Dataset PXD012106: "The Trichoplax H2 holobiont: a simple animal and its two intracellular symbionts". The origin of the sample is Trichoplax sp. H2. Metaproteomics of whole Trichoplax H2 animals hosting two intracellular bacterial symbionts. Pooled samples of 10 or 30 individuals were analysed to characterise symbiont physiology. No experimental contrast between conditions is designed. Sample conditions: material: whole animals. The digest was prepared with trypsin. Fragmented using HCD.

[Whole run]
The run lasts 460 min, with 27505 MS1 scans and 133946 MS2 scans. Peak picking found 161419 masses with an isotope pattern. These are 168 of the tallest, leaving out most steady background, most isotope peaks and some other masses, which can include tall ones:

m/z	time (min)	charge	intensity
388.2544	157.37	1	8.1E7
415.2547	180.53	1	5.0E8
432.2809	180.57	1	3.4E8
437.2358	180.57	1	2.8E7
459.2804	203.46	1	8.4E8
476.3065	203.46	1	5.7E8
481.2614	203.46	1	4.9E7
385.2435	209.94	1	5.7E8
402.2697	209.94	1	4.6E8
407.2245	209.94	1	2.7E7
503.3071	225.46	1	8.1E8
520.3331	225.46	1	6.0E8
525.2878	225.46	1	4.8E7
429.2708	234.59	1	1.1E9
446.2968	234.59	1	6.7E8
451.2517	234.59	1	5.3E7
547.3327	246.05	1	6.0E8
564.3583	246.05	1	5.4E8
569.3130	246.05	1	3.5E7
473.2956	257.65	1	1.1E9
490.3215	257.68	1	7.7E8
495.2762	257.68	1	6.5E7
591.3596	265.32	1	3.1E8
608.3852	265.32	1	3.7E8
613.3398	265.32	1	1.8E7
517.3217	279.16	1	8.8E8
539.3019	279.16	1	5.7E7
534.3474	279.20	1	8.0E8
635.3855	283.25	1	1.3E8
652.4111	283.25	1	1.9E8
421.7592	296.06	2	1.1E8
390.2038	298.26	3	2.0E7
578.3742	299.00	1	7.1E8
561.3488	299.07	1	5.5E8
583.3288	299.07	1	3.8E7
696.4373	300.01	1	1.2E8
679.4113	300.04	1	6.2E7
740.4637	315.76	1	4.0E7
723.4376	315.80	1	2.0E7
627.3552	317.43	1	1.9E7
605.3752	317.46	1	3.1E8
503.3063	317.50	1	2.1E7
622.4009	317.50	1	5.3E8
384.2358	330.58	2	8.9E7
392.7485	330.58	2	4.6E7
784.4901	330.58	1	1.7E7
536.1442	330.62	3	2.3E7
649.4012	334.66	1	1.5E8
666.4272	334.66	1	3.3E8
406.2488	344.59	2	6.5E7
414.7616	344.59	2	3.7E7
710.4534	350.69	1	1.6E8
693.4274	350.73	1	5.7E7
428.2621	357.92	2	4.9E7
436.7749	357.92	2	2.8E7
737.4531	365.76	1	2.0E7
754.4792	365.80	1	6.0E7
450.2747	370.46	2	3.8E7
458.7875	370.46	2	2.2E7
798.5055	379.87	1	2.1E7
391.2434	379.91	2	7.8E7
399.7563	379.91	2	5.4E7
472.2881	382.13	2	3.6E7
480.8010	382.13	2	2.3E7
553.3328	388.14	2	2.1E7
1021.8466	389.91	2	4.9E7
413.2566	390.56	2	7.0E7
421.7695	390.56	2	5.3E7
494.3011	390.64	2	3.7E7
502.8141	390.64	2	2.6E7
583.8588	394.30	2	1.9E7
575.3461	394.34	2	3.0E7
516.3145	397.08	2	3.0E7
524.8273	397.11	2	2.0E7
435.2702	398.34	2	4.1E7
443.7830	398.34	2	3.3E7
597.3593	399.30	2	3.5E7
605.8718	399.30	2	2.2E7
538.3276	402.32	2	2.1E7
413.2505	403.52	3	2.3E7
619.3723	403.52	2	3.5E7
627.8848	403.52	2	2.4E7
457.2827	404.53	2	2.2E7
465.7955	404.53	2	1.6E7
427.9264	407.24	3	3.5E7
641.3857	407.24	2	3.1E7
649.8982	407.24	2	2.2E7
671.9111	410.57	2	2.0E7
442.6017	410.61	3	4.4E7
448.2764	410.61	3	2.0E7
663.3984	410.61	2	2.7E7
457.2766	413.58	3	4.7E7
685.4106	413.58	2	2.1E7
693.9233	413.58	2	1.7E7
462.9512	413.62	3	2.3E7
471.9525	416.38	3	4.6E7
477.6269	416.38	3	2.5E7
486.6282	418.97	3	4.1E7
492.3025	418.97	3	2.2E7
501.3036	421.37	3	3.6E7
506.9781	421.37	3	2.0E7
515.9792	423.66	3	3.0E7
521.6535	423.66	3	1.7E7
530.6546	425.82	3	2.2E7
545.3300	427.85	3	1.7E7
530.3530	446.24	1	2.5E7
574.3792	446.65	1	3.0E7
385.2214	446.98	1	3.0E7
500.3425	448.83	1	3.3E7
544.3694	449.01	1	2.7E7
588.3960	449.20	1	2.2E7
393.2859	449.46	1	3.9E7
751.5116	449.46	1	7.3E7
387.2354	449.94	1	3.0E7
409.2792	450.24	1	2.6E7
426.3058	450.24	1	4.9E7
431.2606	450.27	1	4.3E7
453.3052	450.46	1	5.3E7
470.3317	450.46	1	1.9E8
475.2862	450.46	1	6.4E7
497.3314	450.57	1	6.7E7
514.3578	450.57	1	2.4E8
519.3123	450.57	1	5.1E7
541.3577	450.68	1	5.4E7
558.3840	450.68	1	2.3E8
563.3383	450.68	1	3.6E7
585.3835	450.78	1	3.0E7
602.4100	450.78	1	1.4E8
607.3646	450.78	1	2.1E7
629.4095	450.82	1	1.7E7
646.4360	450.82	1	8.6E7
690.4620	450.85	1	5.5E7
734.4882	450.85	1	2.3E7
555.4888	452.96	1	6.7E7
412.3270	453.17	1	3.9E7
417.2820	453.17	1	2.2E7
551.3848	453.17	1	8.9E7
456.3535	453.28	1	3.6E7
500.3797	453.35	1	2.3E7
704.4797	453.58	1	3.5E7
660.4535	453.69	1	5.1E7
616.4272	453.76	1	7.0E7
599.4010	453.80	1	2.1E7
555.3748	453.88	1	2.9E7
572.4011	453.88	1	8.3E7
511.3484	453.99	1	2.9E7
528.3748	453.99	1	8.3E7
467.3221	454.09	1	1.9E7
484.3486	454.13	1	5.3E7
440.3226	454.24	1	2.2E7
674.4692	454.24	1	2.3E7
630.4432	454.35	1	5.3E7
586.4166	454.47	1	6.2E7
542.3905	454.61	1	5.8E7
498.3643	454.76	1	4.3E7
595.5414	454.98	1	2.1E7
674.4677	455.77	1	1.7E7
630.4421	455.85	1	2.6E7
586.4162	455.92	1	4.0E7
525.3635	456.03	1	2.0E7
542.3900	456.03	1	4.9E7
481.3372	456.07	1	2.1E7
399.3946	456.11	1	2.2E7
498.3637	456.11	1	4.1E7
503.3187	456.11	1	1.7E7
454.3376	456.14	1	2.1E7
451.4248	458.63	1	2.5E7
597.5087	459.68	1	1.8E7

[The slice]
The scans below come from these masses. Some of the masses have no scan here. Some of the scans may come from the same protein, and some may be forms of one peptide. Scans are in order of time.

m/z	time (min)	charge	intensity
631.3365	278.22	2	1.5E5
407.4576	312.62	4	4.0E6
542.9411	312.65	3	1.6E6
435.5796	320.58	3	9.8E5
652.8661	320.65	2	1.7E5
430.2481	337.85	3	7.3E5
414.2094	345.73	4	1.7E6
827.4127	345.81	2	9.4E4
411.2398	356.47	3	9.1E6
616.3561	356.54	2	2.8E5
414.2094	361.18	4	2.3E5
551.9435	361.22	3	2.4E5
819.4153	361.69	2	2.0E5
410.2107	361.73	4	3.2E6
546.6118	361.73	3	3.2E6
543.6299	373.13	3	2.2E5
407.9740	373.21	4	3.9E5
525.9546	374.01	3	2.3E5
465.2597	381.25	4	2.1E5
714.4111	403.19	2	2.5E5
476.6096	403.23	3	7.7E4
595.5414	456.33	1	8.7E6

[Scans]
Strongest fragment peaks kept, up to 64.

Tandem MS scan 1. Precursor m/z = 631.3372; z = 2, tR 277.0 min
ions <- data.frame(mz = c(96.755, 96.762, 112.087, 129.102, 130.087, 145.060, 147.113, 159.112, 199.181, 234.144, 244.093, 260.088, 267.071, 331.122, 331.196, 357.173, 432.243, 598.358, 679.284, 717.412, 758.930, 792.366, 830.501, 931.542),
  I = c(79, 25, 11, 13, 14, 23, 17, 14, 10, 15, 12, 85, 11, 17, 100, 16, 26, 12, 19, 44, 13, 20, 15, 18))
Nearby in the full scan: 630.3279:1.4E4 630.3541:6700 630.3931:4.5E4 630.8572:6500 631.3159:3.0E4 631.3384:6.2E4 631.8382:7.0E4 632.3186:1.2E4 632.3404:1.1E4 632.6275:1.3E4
Putative IDs:
* SGDATIATLTPSK, probability 0.99
Fragment ions: y1-H2O (129.102); y1-NH3 (130.087); b2 (145.060); y1 (147.113); y2 (234.144); internal GDA (244.093); b3 (260.088); b4 (331.122); y3 (331.196); y4 (432.243); y7 (717.412); y8 (830.501); y9 (931.542)

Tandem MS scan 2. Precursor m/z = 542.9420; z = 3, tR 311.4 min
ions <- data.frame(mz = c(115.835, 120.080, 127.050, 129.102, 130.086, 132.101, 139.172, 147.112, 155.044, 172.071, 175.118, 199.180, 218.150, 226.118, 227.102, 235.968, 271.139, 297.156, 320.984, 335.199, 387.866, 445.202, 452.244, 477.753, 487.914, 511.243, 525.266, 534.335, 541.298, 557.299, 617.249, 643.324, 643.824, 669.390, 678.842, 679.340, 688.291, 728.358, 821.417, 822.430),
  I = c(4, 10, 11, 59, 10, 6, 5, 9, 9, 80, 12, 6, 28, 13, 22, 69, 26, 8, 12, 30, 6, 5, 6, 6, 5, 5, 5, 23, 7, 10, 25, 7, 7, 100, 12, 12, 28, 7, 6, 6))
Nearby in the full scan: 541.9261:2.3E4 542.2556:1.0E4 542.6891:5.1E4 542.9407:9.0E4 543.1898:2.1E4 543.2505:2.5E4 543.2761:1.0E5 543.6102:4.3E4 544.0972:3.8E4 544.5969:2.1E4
Putative IDs:
* GNVAGDSKNDPPKEAK, probability 0.90
Fragment ions: y1-H2O (129.102); y1-NH3 (130.086); y1 (147.112); b2-NH3 (155.044); b2 (172.071); y2 (218.150); b3 (271.139); y6++ (335.199); internal DSKN (445.202); y10++ (557.299); y12++ (643.324); y12++ iso1 (643.824); y6 (669.390); y13++ (678.842); y13++ iso1 (679.340)

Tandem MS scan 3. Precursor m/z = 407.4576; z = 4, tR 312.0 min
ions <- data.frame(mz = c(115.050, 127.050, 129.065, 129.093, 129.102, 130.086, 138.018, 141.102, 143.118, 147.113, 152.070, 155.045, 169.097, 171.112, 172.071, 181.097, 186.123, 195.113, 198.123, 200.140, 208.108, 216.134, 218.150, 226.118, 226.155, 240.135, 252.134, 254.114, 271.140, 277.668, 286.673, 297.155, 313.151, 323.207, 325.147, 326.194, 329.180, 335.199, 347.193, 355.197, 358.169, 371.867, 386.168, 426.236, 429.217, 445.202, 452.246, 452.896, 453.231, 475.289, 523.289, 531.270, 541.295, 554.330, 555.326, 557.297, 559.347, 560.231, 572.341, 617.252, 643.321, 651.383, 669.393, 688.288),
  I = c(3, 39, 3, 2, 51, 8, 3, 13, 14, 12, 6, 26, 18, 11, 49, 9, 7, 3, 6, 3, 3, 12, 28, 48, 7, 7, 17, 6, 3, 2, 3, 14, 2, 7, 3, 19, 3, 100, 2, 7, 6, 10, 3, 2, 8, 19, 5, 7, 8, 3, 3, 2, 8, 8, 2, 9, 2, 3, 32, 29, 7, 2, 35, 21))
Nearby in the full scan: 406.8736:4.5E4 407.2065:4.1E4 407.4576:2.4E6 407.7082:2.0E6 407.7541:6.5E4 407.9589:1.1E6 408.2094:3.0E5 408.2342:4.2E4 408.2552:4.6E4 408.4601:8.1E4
The same neutral mass as scan 2, in a different charge state. Shared peaks include that scan's b2, b3, y1, y2, y6, y6++, y10++ and y12++.
Putative IDs:
* GNVAGDSKNDPPKEAK, probability 0.99
Fragment ions: internal AG (129.065); y1-H2O (129.102); y1-NH3 (130.086); internal VA-CO (143.118); y1 (147.113); b2-NH3 (155.045); internal VA (171.112); b2 (172.071); internal PP (195.113); internal SK-H2O (198.123); y2-H2O (200.140); internal SK (216.134); y2 (218.150); internal PK (226.155); b3-NH3 (254.114); b3 (271.140); y5-H2O++ (277.668); y5++ (286.673); internal PPK (323.207); b4-NH3 (325.147); y6-H2O++ (326.194); y3-H2O (329.180); y6++ (335.199); y3 (347.193); internal PKE (355.197); internal KND (358.169); y10+++ (371.867); internal PKEA (426.236); y12+++ (429.217); internal DSKN (445.202); y13+++ (452.896); y13+++ iso1 (453.231); y4 (475.289); internal PPKEA (523.289); y5-H2O (554.330); y10++ (557.297); y5 (572.341); y12++ (643.321); y6-H2O (651.383); y6 (669.393)

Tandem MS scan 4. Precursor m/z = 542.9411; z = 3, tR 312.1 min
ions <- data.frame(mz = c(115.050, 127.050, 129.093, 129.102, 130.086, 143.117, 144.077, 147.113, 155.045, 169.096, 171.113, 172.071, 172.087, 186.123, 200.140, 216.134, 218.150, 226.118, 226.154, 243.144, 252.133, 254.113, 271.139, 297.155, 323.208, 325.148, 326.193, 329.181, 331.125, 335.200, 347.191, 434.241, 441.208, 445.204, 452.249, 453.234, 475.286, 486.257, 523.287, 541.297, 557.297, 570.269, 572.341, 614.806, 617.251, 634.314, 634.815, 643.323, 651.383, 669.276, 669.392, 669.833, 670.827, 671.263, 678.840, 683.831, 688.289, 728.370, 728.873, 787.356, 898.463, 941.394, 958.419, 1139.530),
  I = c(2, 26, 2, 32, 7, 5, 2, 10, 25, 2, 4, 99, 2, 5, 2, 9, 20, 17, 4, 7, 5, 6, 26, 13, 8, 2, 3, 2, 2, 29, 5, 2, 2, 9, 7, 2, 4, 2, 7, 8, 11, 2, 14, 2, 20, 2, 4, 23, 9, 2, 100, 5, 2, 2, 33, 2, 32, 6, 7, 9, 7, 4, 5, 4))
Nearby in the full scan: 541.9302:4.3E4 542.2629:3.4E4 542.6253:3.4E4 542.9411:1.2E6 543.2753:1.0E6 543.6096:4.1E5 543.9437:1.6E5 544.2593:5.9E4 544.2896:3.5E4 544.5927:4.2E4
The same neutral mass as scan 3, in a different charge state and at about the same time. The peaks in common include that scan's y2, y3, y4, y5, y6, y6++, y10++ and y12++.
Putative IDs:
* GNVAGDSKNDPPKEAK, probability 0.99
Fragment ions: y1-H2O (129.102); y1-NH3 (130.086); internal VA-CO (143.117); a2 (144.077); y1 (147.113); b2-NH3 (155.045); internal VA (171.113); b2 (172.071); y2-H2O (200.140); internal SK (216.134); y2 (218.150); internal PK (226.154); a3 (243.144); b3-NH3 (254.113); b3 (271.139); internal PPK (323.208); b4-NH3 (325.148); y6-H2O++ (326.193); y3-H2O (329.181); internal AGDS (331.125); y6++ (335.200); y3 (347.191); internal DSKN (445.204); internal PPKE (452.249); y4 (475.286); internal PPKEA (523.287); y10++ (557.297); y5 (572.341); y11++ (614.806); y12-H2O++ (634.314); y12++ (643.323); y6-H2O (651.383); y6 (669.392); y13-H2O++ (669.833); y13++ (678.840); y14++ (728.370); y14++ iso1 (728.873); y8 (898.463); b10-NH3 (941.394); b10 (958.419)

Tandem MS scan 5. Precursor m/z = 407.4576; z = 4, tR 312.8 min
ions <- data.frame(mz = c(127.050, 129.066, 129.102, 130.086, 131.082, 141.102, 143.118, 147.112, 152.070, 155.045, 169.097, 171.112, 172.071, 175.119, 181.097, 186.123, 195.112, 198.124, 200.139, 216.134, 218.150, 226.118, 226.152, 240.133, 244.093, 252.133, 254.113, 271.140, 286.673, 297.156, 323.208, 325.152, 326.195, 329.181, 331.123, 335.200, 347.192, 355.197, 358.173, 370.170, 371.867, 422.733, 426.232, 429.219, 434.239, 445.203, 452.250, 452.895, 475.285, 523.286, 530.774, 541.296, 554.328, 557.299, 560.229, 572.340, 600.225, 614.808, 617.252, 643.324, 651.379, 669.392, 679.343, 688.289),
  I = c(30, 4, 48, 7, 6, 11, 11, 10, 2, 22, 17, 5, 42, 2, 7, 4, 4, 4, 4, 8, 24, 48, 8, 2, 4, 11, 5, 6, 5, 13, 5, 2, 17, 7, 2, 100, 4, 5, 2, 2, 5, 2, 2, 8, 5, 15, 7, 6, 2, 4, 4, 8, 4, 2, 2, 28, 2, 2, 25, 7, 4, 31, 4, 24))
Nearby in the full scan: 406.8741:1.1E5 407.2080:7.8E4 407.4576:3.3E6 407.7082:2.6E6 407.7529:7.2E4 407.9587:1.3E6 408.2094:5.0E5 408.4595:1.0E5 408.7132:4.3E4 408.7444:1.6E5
The same precursor as scan 3. Shared peaks include scan 3's y5++, y6, y6++, y10++, y10+++, y12++, y12+++ and y13+++.
Putative IDs:
* GNVAGDSKNDPPKEAK, probability 0.99
Fragment ions: internal AG (129.066); y1-H2O (129.102); y1-NH3 (130.086); internal VA-CO (143.118); y1 (147.112); b2-NH3 (155.045); internal VA (171.112); b2 (172.071); internal PP (195.112); internal SK-H2O (198.124); y2-H2O (200.139); internal SK (216.134); y2 (218.150); internal AGD (244.093); b3-NH3 (254.113); b3 (271.140); y5++ (286.673); internal PPK (323.208); b4-NH3 (325.152); y6-H2O++ (326.195); y3-H2O (329.181); internal AGDS (331.123); y6++ (335.200); y3 (347.192); internal PKE (355.197); internal KND (358.173); y10+++ (371.867); internal PKEA (426.232); y12+++ (429.219); internal DSKN (445.203); internal PPKE (452.250); y13+++ (452.895); y4 (475.285); internal PPKEA (523.286); y5-H2O (554.328); y10++ (557.299); y5 (572.340); y11++ (614.808); y12++ (643.324); y6-H2O (651.379); y6 (669.392)

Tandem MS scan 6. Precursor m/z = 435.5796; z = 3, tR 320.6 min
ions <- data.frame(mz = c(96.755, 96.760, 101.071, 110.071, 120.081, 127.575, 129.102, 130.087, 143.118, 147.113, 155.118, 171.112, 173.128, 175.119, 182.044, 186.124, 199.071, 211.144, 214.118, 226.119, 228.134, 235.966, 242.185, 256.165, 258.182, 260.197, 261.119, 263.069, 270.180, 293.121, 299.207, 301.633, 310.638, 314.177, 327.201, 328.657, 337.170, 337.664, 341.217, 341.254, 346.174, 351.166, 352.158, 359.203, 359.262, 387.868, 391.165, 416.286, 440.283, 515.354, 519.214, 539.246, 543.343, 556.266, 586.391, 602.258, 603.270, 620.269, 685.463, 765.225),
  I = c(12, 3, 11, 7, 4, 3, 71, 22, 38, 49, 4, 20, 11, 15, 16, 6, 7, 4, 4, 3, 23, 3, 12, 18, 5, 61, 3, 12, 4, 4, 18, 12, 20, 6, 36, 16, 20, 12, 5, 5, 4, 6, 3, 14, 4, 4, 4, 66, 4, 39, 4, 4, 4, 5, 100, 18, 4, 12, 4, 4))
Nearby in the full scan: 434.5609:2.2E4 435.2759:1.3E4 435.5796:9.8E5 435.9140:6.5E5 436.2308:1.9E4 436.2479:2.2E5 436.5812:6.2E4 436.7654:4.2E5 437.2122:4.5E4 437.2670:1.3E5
Putative IDs:
* DM[Oxidation]KQTVAVGVIK, probability 0.99
Fragment ions: immonium Q (101.071); y1-H2O (129.102); y1-NH3 (130.087); internal VA-CO (143.118); y1 (147.113); internal VA (171.112); b2-CH4SO (199.071); internal AVG (228.134); y2-H2O (242.185); internal VGV (256.165); y5++ (258.182); y2 (260.197); b2 (263.069); internal VAV (270.180); b5-H2O++ (301.633); b5++ (310.638); internal VAVG (327.201); y3-H2O (341.254); b6-H2O++ (351.166); y3 (359.262); b3 (391.165); y4 (416.286); y5 (515.354); y6 (586.391); b5-H2O (602.258); b5 (620.269); y7 (685.463)

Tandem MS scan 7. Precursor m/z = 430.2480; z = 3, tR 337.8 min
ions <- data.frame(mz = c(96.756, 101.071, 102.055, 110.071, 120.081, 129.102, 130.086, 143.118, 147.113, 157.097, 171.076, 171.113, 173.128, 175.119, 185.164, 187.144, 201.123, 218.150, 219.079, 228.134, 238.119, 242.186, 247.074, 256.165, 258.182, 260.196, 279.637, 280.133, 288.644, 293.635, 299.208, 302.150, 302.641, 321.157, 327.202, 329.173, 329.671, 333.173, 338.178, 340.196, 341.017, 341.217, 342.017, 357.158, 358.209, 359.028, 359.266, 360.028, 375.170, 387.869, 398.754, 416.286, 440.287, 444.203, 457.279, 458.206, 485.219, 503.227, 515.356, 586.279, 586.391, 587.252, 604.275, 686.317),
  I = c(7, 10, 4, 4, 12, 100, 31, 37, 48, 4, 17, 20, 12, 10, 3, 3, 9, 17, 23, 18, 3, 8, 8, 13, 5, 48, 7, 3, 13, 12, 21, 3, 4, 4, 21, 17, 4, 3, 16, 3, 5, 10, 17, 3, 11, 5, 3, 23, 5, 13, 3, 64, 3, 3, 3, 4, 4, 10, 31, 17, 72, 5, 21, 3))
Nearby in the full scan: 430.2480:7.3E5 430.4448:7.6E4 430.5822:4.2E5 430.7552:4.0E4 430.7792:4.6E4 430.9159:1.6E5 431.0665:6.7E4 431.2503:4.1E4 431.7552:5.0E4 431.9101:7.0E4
Relative to scan 6, the neutral mass is about 15.99 Da lighter. Recurring here: that scan's y1, y2, y3, y4, y5, y5++ and y6. Shifted by that mass, divided by the ion's charge: scan 6's b2 to 247.074, b3 to 375.170, b5 to 604.275, b5++ to 302.641.
Putative IDs:
* DMKQTVAVGVIK, probability 0.99
Fragment ions: immonium Q (101.071); y1-H2O (129.102); y1-NH3 (130.086); internal VA-CO (143.118); y1 (147.113); internal VG (157.097); internal VA (171.113); internal TV-CO (173.128); internal TV (201.123); a2 (219.079); internal AVG (228.134); y2-H2O (242.186); b2 (247.074); internal VGV (256.165); y5++ (258.182); y2 (260.196); b5-H2O++ (293.635); b5++ (302.641); internal VAVG (327.202); internal KQT-H2O (340.196); b3-H2O (357.158); internal KQT (358.209); y3 (359.266); b3 (375.170); y4 (416.286); internal KQTV (457.279); b4-H2O (485.219); b4 (503.227); y5 (515.356); y6 (586.391); b5-NH3 (587.252); b5 (604.275); b6-NH3 (686.317)

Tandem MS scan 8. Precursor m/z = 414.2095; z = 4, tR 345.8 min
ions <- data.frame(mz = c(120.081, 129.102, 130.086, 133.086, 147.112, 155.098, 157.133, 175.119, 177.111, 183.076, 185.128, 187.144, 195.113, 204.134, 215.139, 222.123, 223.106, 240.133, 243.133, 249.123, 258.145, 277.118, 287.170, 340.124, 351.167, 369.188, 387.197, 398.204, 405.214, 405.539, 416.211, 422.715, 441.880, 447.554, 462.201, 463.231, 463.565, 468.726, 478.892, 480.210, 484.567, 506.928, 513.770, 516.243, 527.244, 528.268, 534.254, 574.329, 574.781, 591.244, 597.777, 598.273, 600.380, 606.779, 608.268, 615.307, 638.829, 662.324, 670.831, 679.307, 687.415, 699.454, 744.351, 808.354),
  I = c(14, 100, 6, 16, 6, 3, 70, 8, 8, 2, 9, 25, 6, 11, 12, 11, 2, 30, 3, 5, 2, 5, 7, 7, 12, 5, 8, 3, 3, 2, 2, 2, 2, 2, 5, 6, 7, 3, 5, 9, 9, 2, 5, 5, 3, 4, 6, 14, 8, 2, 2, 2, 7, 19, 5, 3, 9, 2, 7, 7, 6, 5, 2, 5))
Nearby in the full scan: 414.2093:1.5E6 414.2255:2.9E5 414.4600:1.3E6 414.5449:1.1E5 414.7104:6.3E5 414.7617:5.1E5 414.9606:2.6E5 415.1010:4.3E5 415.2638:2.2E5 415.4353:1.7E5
Putative IDs:
* AIEKFEKEAQEM[Oxidation]GK, probability 0.99
Fragment ions: immonium F (120.081); y1-H2O (129.102); y1-NH3 (130.086); y1 (147.112); a2 (157.133); b2 (185.128); y2 (204.134); y3-CH4SO (287.170); y3 (351.167); internal EKF (405.214); y4-CH4SO (416.211); y11+++ (447.554); y4-H2O (462.201); y8++ (468.726); y4 (480.210); y13+++ (528.268); internal EKFE (534.254); y10-CH4SO++ (574.781); y5-NH3 (591.244); y10-H2O++ (597.777); y10-NH3++ (598.273); y10++ (606.779); y5 (608.268); y6-CH4SO (615.307); y11-CH4SO++ (638.829); y11++ (670.831); y6 (679.307); y7-CH4SO (744.351); y7 (808.354)

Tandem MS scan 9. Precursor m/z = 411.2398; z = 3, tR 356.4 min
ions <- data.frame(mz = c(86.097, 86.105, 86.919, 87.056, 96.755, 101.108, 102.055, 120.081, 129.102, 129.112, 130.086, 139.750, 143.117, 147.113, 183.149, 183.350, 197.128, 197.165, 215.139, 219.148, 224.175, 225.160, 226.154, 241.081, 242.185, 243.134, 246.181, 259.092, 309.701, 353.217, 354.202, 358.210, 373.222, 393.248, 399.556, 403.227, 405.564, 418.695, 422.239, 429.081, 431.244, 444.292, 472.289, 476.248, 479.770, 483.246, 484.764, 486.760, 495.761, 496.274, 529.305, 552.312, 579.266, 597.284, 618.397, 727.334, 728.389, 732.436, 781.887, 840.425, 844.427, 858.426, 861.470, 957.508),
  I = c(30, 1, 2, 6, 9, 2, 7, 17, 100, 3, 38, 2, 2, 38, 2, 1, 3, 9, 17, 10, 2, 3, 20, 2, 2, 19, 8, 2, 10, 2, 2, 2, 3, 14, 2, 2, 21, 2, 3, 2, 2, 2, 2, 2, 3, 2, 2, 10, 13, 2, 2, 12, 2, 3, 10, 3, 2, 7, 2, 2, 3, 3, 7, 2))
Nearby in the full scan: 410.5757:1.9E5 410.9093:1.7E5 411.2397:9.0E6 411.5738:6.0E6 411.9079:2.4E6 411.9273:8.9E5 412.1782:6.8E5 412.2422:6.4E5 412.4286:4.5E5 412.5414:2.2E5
Putative IDs:
* KLEENPKFVK, probability 0.99
Fragment ions: immonium L/I (86.097); immonium N (87.056); a1 (101.108); immonium E (102.055); immonium F (120.081); y1-H2O (129.102); y1-NH3 (130.086); y1 (147.113); y3++ (197.128); internal LE-CO (215.139); b2-H2O (224.175); b2-NH3 (225.160); internal PK (226.154); internal EE-H2O (241.081); b2 (242.185); internal LE (243.134); y2 (246.181); internal EE (259.092); y5++ (309.701); b3-H2O (353.217); b3-NH3 (354.202); y6-NH3++ (358.210); internal PKF (373.222); y3 (393.248); precursor-NH3+++ (405.564); y7-H2O++ (422.239); y7++ (431.244); internal PKFV (472.289); b4-NH3 (483.246); b8-H2O++ (484.764); y8-H2O++ (486.760); y8++ (495.761); y9++ (552.312); b5-NH3 (597.284); y5 (618.397); y6 (732.436); y7 (861.470)

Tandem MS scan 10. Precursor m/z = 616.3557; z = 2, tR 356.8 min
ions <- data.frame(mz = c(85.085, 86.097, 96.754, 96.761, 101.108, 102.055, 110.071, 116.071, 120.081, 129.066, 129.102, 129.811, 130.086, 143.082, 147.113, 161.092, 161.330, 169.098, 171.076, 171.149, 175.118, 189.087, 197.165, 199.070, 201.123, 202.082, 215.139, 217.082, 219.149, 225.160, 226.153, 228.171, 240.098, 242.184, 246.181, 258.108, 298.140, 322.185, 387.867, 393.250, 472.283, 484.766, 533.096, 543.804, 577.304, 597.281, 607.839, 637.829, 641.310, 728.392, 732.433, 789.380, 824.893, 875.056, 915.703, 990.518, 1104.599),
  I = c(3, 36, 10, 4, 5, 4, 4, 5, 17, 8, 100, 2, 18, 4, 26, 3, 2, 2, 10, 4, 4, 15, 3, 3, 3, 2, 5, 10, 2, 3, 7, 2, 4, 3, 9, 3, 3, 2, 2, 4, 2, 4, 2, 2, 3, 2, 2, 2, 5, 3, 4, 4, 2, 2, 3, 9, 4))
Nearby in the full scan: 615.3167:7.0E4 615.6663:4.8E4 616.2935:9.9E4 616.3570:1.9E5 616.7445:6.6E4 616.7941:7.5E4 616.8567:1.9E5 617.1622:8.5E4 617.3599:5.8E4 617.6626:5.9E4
Same neutral mass as scan 9, at another charge and at about the same time. The peaks in common include scan 9's b2, y1, y2, y3 and y6.
Putative IDs:
* KLEENPKFVK, probability 0.99
Fragment ions: immonium L/I (86.097); a1 (101.108); immonium E (102.055); immonium F (120.081); y1-H2O (129.102); y1-NH3 (130.086); y1 (147.113); b2-NH3 (225.160); y2-H2O (228.171); b2 (242.184); y2 (246.181); y3 (393.250); b8-H2O++ (484.766); y9-NH3++ (543.804); b5-NH3 (597.281); precursor-NH3++ (607.839); y6 (732.433); y8 (990.518)

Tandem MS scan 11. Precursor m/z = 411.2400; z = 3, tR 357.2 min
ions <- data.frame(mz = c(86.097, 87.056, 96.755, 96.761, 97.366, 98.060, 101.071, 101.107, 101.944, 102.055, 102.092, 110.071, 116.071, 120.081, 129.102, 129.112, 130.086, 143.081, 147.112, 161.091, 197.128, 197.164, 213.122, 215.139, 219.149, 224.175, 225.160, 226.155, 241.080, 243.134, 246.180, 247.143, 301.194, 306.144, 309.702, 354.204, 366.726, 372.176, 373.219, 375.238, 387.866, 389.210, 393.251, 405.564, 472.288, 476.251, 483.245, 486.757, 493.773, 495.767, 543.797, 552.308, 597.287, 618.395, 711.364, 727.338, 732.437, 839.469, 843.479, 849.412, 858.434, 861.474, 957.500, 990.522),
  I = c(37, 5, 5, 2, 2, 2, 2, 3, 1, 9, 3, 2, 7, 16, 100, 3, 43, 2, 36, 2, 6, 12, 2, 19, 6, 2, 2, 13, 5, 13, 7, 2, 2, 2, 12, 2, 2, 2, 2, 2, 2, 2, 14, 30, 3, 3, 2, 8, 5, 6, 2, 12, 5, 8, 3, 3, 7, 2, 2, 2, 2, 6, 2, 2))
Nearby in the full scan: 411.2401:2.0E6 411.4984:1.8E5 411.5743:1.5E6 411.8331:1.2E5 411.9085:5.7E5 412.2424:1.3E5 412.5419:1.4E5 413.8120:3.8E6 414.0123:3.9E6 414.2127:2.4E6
The same precursor as scan 9. Recurring here: that scan's y3, y3++, y5, y5++, y6, y7, y8++ and y9++.
Putative IDs:
* KLEENPKFVK, probability 0.99
Fragment ions: immonium L/I (86.097); immonium N (87.056); a1 (101.107); immonium E (102.055); immonium F (120.081); y1-H2O (129.102); y1-NH3 (130.086); y1 (147.112); y3++ (197.128); internal LE-CO (215.139); internal FV-CO (219.149); b2-H2O (224.175); b2-NH3 (225.160); internal PK (226.155); internal LE (243.134); y2 (246.180); internal FV (247.143); y5++ (309.702); b3-NH3 (354.204); y6++ (366.726); internal LEE (372.176); y3-H2O (375.238); y3 (393.251); precursor-NH3+++ (405.564); internal PKFV (472.288); b4-NH3 (483.245); y8-H2O++ (486.757); b8++ (493.773); y8++ (495.767); y9-NH3++ (543.797); y9++ (552.308); b5-NH3 (597.287); y5 (618.395); b6 (711.364); y6 (732.437); b7 (839.469); y7-H2O (843.479); y7 (861.474); y8 (990.522)

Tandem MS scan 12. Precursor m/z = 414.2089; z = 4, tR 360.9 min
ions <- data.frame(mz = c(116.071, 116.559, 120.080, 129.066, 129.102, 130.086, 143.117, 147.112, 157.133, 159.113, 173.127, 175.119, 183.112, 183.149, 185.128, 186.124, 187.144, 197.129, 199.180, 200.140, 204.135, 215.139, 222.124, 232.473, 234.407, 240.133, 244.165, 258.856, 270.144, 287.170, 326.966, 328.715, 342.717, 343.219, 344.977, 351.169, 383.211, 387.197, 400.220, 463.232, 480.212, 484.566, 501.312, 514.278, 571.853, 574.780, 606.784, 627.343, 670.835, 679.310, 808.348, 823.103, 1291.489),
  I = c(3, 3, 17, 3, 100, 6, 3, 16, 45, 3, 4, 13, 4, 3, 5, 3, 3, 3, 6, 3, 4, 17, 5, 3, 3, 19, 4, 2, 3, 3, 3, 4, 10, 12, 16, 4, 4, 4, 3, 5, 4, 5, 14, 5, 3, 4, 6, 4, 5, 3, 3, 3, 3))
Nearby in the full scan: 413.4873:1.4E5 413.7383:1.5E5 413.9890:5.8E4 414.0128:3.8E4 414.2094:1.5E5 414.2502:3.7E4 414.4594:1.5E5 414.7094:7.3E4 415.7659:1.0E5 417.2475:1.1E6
The same precursor as scan 8, but 15 min later. Recurring here: that scan's y1, y2, y3, y4, y6, y7, y10++ and y11++.
Putative IDs:
* AIEKFEKEAQEM[Oxidation]GK, probability 0.99
Fragment ions: immonium F (120.080); y1-H2O (129.102); y1-NH3 (130.086); y1 (147.112); a2 (157.133); b2 (185.128); y2-H2O (186.124); y2 (204.135); y3-CH4SO (287.170); y3 (351.169); y4 (480.212); y10-CH4SO++ (574.780); y10++ (606.784); y11++ (670.835); y6 (679.310); y7 (808.348)

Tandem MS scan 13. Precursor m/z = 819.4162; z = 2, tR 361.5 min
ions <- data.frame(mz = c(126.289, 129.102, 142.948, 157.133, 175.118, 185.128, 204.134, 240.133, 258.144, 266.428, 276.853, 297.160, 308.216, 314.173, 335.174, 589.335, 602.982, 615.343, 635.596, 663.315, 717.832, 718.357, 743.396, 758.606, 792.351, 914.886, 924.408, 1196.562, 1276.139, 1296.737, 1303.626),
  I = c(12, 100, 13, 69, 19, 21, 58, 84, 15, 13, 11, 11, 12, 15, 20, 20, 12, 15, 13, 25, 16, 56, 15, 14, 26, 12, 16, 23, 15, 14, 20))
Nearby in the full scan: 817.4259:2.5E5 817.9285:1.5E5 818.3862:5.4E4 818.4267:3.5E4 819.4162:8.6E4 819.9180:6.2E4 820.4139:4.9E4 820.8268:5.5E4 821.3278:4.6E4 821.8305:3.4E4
Compared with scan 12, this peptide measures about 15.99 Da lighter. Shared peaks include that scan's b2 and y2. Shifted by that mass: scan 12's y3 to 335.174, y6 to 663.315, y7 to 792.351.
Putative IDs:
* AIEKFEKEAQEMGK, probability 0.99
Fragment ions: y1-H2O (129.102); a2 (157.133); b2 (185.128); y2 (204.134); internal EK-H2O (240.133); internal EK (258.144); b3 (314.173); y3 (335.174); b5 (589.335); y6 (663.315); y7 (792.351); y10 (1196.562)

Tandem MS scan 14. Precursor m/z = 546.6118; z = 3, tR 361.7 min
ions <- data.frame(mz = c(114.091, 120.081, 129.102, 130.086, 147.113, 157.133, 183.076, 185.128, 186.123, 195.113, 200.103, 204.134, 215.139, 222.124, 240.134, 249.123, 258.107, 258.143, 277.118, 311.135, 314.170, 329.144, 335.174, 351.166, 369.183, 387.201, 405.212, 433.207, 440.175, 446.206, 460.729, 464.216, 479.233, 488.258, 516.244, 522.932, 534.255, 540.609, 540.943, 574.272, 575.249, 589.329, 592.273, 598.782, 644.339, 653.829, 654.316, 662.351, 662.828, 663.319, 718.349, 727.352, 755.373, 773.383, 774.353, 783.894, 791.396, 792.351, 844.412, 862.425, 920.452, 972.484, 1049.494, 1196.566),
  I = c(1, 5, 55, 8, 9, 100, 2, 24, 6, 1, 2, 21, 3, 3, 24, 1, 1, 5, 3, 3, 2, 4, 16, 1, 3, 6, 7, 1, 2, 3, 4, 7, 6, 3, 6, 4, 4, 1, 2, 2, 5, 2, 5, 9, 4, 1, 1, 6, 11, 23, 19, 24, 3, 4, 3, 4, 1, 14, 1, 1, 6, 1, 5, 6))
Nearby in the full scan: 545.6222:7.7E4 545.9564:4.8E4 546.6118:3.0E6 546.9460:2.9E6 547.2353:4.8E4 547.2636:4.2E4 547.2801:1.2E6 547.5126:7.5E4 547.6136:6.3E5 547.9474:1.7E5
Same neutral mass as scan 13, at another charge and at about the same time. Shared peaks include scan 13's b2, b3, b5, y2, y3, y6, y7 and y10.
Putative IDs:
* AIEKFEKEAQEMGK, probability 0.99
Fragment ions: immonium F (120.081); y1-H2O (129.102); y1-NH3 (130.086); y1 (147.113); a2 (157.133); b2 (185.128); y2-H2O (186.123); internal AQ (200.103); y2 (204.134); internal EK-H2O (240.134); internal FE-CO (249.123); internal QE (258.107); internal EK (258.143); internal FE (277.118); internal EAQ-H2O (311.135); b3 (314.170); internal EAQ (329.144); y3 (335.174); internal EKF-H2O (387.201); internal EKF (405.212); y4-H2O (446.206); y8++ (460.729); y4 (464.216); b8++ (488.258); y9-H2O++ (516.244); y13+++ (522.932); internal EKFE (534.255); precursor-H2O+++ (540.609); precursor-NH3+++ (540.943); y5-H2O (574.272); y5-NH3 (575.249); b5 (589.329); y5 (592.273); y10++ (598.782); y11-H2O++ (653.829); y11-NH3++ (654.316); y11++ (662.828); y6 (663.319); y12-H2O++ (718.349); y12++ (727.352); y7-H2O (774.353); y13++ (783.894); y7 (792.351); y8 (920.452); y9 (1049.494); y10 (1196.566)

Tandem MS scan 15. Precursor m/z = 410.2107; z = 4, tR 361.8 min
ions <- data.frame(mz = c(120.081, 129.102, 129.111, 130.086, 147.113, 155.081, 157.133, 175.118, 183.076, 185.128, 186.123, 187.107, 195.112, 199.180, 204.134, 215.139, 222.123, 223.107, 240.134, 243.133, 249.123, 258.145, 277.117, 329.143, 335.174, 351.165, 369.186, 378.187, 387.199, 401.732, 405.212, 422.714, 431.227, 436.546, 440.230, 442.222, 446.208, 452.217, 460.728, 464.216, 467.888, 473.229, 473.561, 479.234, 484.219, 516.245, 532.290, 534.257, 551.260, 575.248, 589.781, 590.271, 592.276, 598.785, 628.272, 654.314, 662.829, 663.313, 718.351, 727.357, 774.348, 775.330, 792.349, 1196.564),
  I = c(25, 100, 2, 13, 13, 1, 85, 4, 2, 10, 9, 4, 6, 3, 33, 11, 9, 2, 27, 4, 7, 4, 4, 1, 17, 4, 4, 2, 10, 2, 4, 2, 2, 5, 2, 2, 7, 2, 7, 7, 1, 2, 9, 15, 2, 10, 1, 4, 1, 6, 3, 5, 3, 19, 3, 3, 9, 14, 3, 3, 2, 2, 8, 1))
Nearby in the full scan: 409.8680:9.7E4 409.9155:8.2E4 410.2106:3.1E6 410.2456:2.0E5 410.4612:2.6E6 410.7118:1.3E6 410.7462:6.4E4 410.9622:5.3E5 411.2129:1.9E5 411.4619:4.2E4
The same neutral mass as scan 14, in a different charge state and at about the same time. The peaks in common include scan 14's y5, y6, y7, y8++, y10, y10++, y11++ and y12++.
Putative IDs:
* AIEKFEKEAQEMGK, probability 0.99
Fragment ions: immonium F (120.081); y1-H2O (129.102); y1-NH3 (130.086); y1 (147.113); a2 (157.133); b2 (185.128); y2-H2O (186.123); y2-NH3 (187.107); y2 (204.134); internal IE-CO (215.139); internal EK-H2O (240.134); internal IE (243.133); internal FE-CO (249.123); internal EK (258.145); internal FE (277.117); internal EAQ (329.143); y3 (335.174); internal EKF (405.212); y11+++ (442.222); y4-H2O (446.208); y8-NH3++ (452.217); y8++ (460.728); y4 (464.216); y9-H2O++ (516.245); internal EKFE (534.257); y5-NH3 (575.248); y10-H2O++ (589.781); y10-NH3++ (590.271); y5 (592.276); y10++ (598.785); y11-NH3++ (654.314); y11++ (662.829); y6 (663.313); y12-H2O++ (718.351); y12++ (727.357); y7-H2O (774.348); y7-NH3 (775.330); y7 (792.349); y10 (1196.564)

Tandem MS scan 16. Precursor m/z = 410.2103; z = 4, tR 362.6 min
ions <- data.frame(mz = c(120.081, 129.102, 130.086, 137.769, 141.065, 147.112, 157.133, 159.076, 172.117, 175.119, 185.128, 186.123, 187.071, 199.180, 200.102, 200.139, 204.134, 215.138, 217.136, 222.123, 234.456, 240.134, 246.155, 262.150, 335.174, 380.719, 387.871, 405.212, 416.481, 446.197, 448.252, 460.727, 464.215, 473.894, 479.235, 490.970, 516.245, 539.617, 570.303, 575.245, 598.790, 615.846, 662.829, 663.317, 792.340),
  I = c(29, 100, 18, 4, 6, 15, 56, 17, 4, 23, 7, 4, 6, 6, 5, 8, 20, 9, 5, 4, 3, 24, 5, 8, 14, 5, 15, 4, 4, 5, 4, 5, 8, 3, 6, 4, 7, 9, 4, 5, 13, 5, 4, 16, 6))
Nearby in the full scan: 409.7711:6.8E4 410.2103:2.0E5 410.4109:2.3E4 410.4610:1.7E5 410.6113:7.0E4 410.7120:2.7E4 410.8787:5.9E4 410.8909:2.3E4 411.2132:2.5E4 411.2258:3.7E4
Same neutral mass as scan 14, in a different charge state. Shared peaks include scan 14's y2, y3, y4, y6, y7, y8++, y10++ and y11++.
Putative IDs:
* AIEKFEKEAQEMGK, probability 0.99
Fragment ions: immonium F (120.081); y1-H2O (129.102); y1-NH3 (130.086); y1 (147.112); a2 (157.133); b2 (185.128); y2-H2O (186.123); internal AQ (200.102); y2 (204.134); y3 (335.174); internal EKF (405.212); y8++ (460.727); y4 (464.215); y9-H2O++ (516.245); y5-NH3 (575.245); y10++ (598.790); y11++ (662.829); y6 (663.317); y7 (792.340)

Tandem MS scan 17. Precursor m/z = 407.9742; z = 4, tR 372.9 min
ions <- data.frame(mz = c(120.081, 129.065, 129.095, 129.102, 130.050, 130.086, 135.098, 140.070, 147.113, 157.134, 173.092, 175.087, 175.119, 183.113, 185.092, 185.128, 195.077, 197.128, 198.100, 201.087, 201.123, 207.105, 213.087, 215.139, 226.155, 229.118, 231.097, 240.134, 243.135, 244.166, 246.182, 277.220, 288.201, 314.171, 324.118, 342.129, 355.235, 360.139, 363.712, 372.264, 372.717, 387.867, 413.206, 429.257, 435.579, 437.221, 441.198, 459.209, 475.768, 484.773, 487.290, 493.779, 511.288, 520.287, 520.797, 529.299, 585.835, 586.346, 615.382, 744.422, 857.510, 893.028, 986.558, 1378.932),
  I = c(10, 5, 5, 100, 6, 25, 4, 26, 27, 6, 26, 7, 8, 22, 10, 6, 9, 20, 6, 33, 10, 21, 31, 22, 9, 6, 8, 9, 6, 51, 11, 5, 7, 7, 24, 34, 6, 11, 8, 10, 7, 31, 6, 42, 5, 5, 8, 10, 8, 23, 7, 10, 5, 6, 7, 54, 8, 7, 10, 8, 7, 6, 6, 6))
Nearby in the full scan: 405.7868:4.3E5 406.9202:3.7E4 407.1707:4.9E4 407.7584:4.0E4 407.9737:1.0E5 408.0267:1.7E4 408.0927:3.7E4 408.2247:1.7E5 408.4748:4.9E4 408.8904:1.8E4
Putative IDs:
* ETEVLAELEKDKPK, probability 0.99
Fragment ions: y1-H2O (129.102); y1-NH3 (130.086); y1 (147.113); internal LA-CO (157.134); internal AE-CO (173.092); internal LA (185.128); internal AE (201.087); internal EV-CO (201.123); b2-H2O (213.087); internal EL-CO (215.139); y2-H2O (226.155); internal EV (229.118); b2 (231.097); internal EL (243.135); y2 (244.166); internal LAE (314.171); b3-H2O (342.129); y3-NH3 (355.235); b3 (360.139); y6-H2O++ (363.712); y3 (372.264); y6++ (372.717); y7++ (429.257); b4-H2O (441.198); b4 (459.209); y8-H2O++ (484.773); y4 (487.290); y8++ (493.779); y9-H2O++ (520.287); y9++ (529.299); y10++ (585.835); y5 (615.382); y6 (744.422); y7 (857.510); y8 (986.558)

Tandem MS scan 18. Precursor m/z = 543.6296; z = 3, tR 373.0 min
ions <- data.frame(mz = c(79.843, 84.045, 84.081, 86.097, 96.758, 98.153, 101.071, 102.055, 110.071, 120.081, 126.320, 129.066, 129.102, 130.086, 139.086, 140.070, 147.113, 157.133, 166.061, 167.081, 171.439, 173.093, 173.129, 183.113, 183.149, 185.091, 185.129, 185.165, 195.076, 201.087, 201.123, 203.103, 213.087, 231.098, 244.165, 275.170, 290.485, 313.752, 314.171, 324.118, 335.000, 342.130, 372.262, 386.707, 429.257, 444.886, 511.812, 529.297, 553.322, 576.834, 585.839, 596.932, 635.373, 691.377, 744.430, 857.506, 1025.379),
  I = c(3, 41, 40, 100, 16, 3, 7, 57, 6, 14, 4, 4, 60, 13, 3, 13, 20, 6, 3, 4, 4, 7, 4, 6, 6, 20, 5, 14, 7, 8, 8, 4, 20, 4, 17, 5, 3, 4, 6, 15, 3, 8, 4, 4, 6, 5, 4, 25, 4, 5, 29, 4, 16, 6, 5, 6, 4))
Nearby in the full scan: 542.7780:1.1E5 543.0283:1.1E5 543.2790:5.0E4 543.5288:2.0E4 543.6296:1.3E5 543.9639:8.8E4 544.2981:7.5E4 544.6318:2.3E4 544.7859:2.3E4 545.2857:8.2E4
Same neutral mass as scan 17, at another charge and at about the same time. Recurring here: that scan's y1, y2, y3, y6, y7, y7++, y9++ and y10++.
Putative IDs:
* ETEVLAELEKDKPK, probability 0.99
Fragment ions: immonium E-H2O (84.045); immonium K-NH3 (84.081); immonium L/I (86.097); a1 (102.055); y1-H2O (129.102); y1-NH3 (130.086); y1 (147.113); internal LA-CO (157.133); internal AE-CO (173.093); internal LA (185.129); internal AE (201.087); a2 (203.103); b2-H2O (213.087); b2 (231.098); y2 (244.165); internal LAE (314.171); b3-H2O (342.130); y3 (372.262); y7++ (429.257); y9++ (529.297); y10-H2O++ (576.834); y10++ (585.839); y11++ (635.373); y12-NH3++ (691.377); y6 (744.430); y7 (857.506)

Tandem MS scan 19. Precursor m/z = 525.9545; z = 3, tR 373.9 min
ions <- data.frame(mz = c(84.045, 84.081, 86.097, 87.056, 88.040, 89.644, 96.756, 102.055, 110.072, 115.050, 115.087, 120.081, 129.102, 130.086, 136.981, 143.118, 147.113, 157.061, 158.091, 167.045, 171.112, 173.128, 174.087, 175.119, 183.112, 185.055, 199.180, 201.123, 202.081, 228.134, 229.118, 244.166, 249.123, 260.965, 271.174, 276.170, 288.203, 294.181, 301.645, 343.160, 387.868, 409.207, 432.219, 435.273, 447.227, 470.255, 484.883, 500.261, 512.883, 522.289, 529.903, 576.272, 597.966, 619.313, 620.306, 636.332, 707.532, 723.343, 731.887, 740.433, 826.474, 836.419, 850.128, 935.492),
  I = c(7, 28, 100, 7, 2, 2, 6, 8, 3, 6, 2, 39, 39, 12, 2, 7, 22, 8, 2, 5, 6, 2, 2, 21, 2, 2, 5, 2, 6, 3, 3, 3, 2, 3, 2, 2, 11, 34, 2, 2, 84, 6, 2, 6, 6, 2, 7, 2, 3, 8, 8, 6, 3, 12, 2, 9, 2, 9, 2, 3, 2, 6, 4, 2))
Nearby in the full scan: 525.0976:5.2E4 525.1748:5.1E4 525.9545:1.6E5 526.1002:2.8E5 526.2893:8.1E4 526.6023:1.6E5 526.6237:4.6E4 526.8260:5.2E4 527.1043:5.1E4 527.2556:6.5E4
Putative IDs:
* LGLNDKVLFENTGR, probability 0.99
Fragment ions: immonium E-H2O (84.045); immonium K-NH3 (84.081); immonium L/I (86.097); immonium N (87.056); immonium D (88.040); immonium E (102.055); immonium F (120.081); a2 (143.118); y1-NH3 (158.091); b2 (171.112); y1 (175.119); internal LND (343.160); y4 (447.227); y5 (576.272); y6 (723.343); y13++ (731.887); b7 (740.433); y7 (836.419); y8 (935.492)

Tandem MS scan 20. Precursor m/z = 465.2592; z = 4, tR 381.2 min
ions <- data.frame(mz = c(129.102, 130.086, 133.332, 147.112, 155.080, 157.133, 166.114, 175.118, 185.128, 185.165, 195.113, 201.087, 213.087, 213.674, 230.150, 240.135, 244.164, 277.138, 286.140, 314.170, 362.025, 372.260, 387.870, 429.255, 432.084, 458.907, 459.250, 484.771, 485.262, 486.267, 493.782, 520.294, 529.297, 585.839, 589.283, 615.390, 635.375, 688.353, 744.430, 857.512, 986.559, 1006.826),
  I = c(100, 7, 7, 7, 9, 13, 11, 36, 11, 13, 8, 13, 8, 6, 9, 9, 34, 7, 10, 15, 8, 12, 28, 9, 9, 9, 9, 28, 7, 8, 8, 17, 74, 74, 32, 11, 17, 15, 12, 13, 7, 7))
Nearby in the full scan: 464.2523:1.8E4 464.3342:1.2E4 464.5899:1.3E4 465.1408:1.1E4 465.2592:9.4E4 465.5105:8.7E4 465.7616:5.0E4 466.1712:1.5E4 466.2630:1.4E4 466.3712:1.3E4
Relative to scan 17, this peptide measures about 229.14 Da heavier. The peaks in common include that scan's y5, y6, y7, y7++, y8, y8++, y9++ and y10++. Moved by the same mass: that scan's b3 to 589.283 (b5 here), b4 to 688.353 (b6 here).
Putative IDs:
* TKETEVLAELEKDKPK, probability 0.99
Fragment ions: y1-H2O (129.102); y1-NH3 (130.086); y1 (147.112); internal LA-CO (157.133); internal LA (185.128); internal AE (201.087); b2 (230.150); y2 (244.164); b5-H2O++ (286.140); internal LAE (314.170); y3 (372.260); y7++ (429.255); y8-H2O++ (484.771); y8-NH3++ (485.262); y8++ (493.782); y9-H2O++ (520.294); y9++ (529.297); y10++ (585.839); b5 (589.283); y5 (615.390); y11++ (635.375); b6 (688.353); y6 (744.430); y7 (857.512); y8 (986.559)

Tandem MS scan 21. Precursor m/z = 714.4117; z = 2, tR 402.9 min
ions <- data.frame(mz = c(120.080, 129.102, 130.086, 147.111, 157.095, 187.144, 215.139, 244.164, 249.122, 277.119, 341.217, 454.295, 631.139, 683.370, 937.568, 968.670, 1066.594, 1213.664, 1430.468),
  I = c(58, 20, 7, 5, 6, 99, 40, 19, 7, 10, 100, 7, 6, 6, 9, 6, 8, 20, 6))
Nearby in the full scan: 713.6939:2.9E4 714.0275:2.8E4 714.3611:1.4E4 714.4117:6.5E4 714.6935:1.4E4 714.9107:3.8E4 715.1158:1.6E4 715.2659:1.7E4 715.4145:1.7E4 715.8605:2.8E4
Putative IDs:
* TLFEALDAILPPK, probability 0.99
Fragment ions: immonium F (120.080); y1-H2O (129.102); y1-NH3 (130.086); y1 (147.111); a2 (187.144); b2 (215.139); y2 (244.164); y3 (341.217); y4 (454.295); y9 (937.568); y10 (1066.594); y11 (1213.664)

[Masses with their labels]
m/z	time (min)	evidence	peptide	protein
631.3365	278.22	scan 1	SGDATIATLTPSK	Elongation factor 1-alpha (B3S9Z1)
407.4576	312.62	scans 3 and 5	GNVAGDSKNDPPKEAK	Elongation factor 1-alpha (B3S9Z1)
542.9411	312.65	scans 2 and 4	GNVAGDSKNDPPKEAK	Elongation factor 1-alpha (B3S9Z1)
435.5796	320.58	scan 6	DM[Oxidation]KQTVAVGVIK	Elongation factor 1-alpha (B3S9Z1)
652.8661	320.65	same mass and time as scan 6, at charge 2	DM[Oxidation]KQTVAVGVIK	Elongation factor 1-alpha (B3S9Z1)
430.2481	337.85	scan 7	DMKQTVAVGVIK	Elongation factor 1-alpha (B3S9Z1)
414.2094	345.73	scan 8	AIEKFEKEAQEM[Oxidation]GK	Elongation factor 1-alpha (B3S9Z1)
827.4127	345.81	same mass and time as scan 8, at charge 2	AIEKFEKEAQEM[Oxidation]GK	Elongation factor 1-alpha (B3S9Z1)
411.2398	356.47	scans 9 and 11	KLEENPKFVK	Elongation factor 1-alpha (B3S9Z1)
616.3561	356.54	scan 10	KLEENPKFVK	Elongation factor 1-alpha (B3S9Z1)
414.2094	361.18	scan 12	AIEKFEKEAQEM[Oxidation]GK	Elongation factor 1-alpha (B3S9Z1)
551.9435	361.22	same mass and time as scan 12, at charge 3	AIEKFEKEAQEM[Oxidation]GK	Elongation factor 1-alpha (B3S9Z1)
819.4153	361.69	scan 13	AIEKFEKEAQEMGK	Elongation factor 1-alpha (B3S9Z1)
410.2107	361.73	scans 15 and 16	AIEKFEKEAQEMGK	Elongation factor 1-alpha (B3S9Z1)
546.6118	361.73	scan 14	AIEKFEKEAQEMGK	Elongation factor 1-alpha (B3S9Z1)
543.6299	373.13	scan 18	ETEVLAELEKDKPK	Regucalcin (B3RS39)
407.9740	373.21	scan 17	ETEVLAELEKDKPK	Regucalcin (B3RS39)
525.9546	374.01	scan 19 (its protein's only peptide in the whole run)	LGLNDKVLFENTGR	MHD domain-containing protein (B3S1Q0) (rests on one peptide)
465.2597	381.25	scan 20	TKETEVLAELEKDKPK	Regucalcin (B3RS39)
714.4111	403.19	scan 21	TLFEALDAILPPK	Elongation factor 1-alpha (B3S9Z1)
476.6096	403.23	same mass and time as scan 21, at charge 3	TLFEALDAILPPK	Elongation factor 1-alpha (B3S9Z1)
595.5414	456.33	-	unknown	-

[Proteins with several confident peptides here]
- Scans 1, 2, 3, 4, 5, 6, 7, 8, 9, 10, 11, 12, 13, 14, 15, 16 and 21: 6 peptides of Elongation factor 1-alpha (TRIADDRAFT_36635, B3S9Z1, Trichoplax adhaerens). These scans cover residues 38-51, 227-239, 323-338, 386-408 and 428-439 of its 462 residues.
- Scans 17, 18 and 20: 2 peptides of Regucalcin (TRIADDRAFT_54463, B3RS39, Trichoplax adhaerens). These scans cover residues 110-125 of its 337 residues.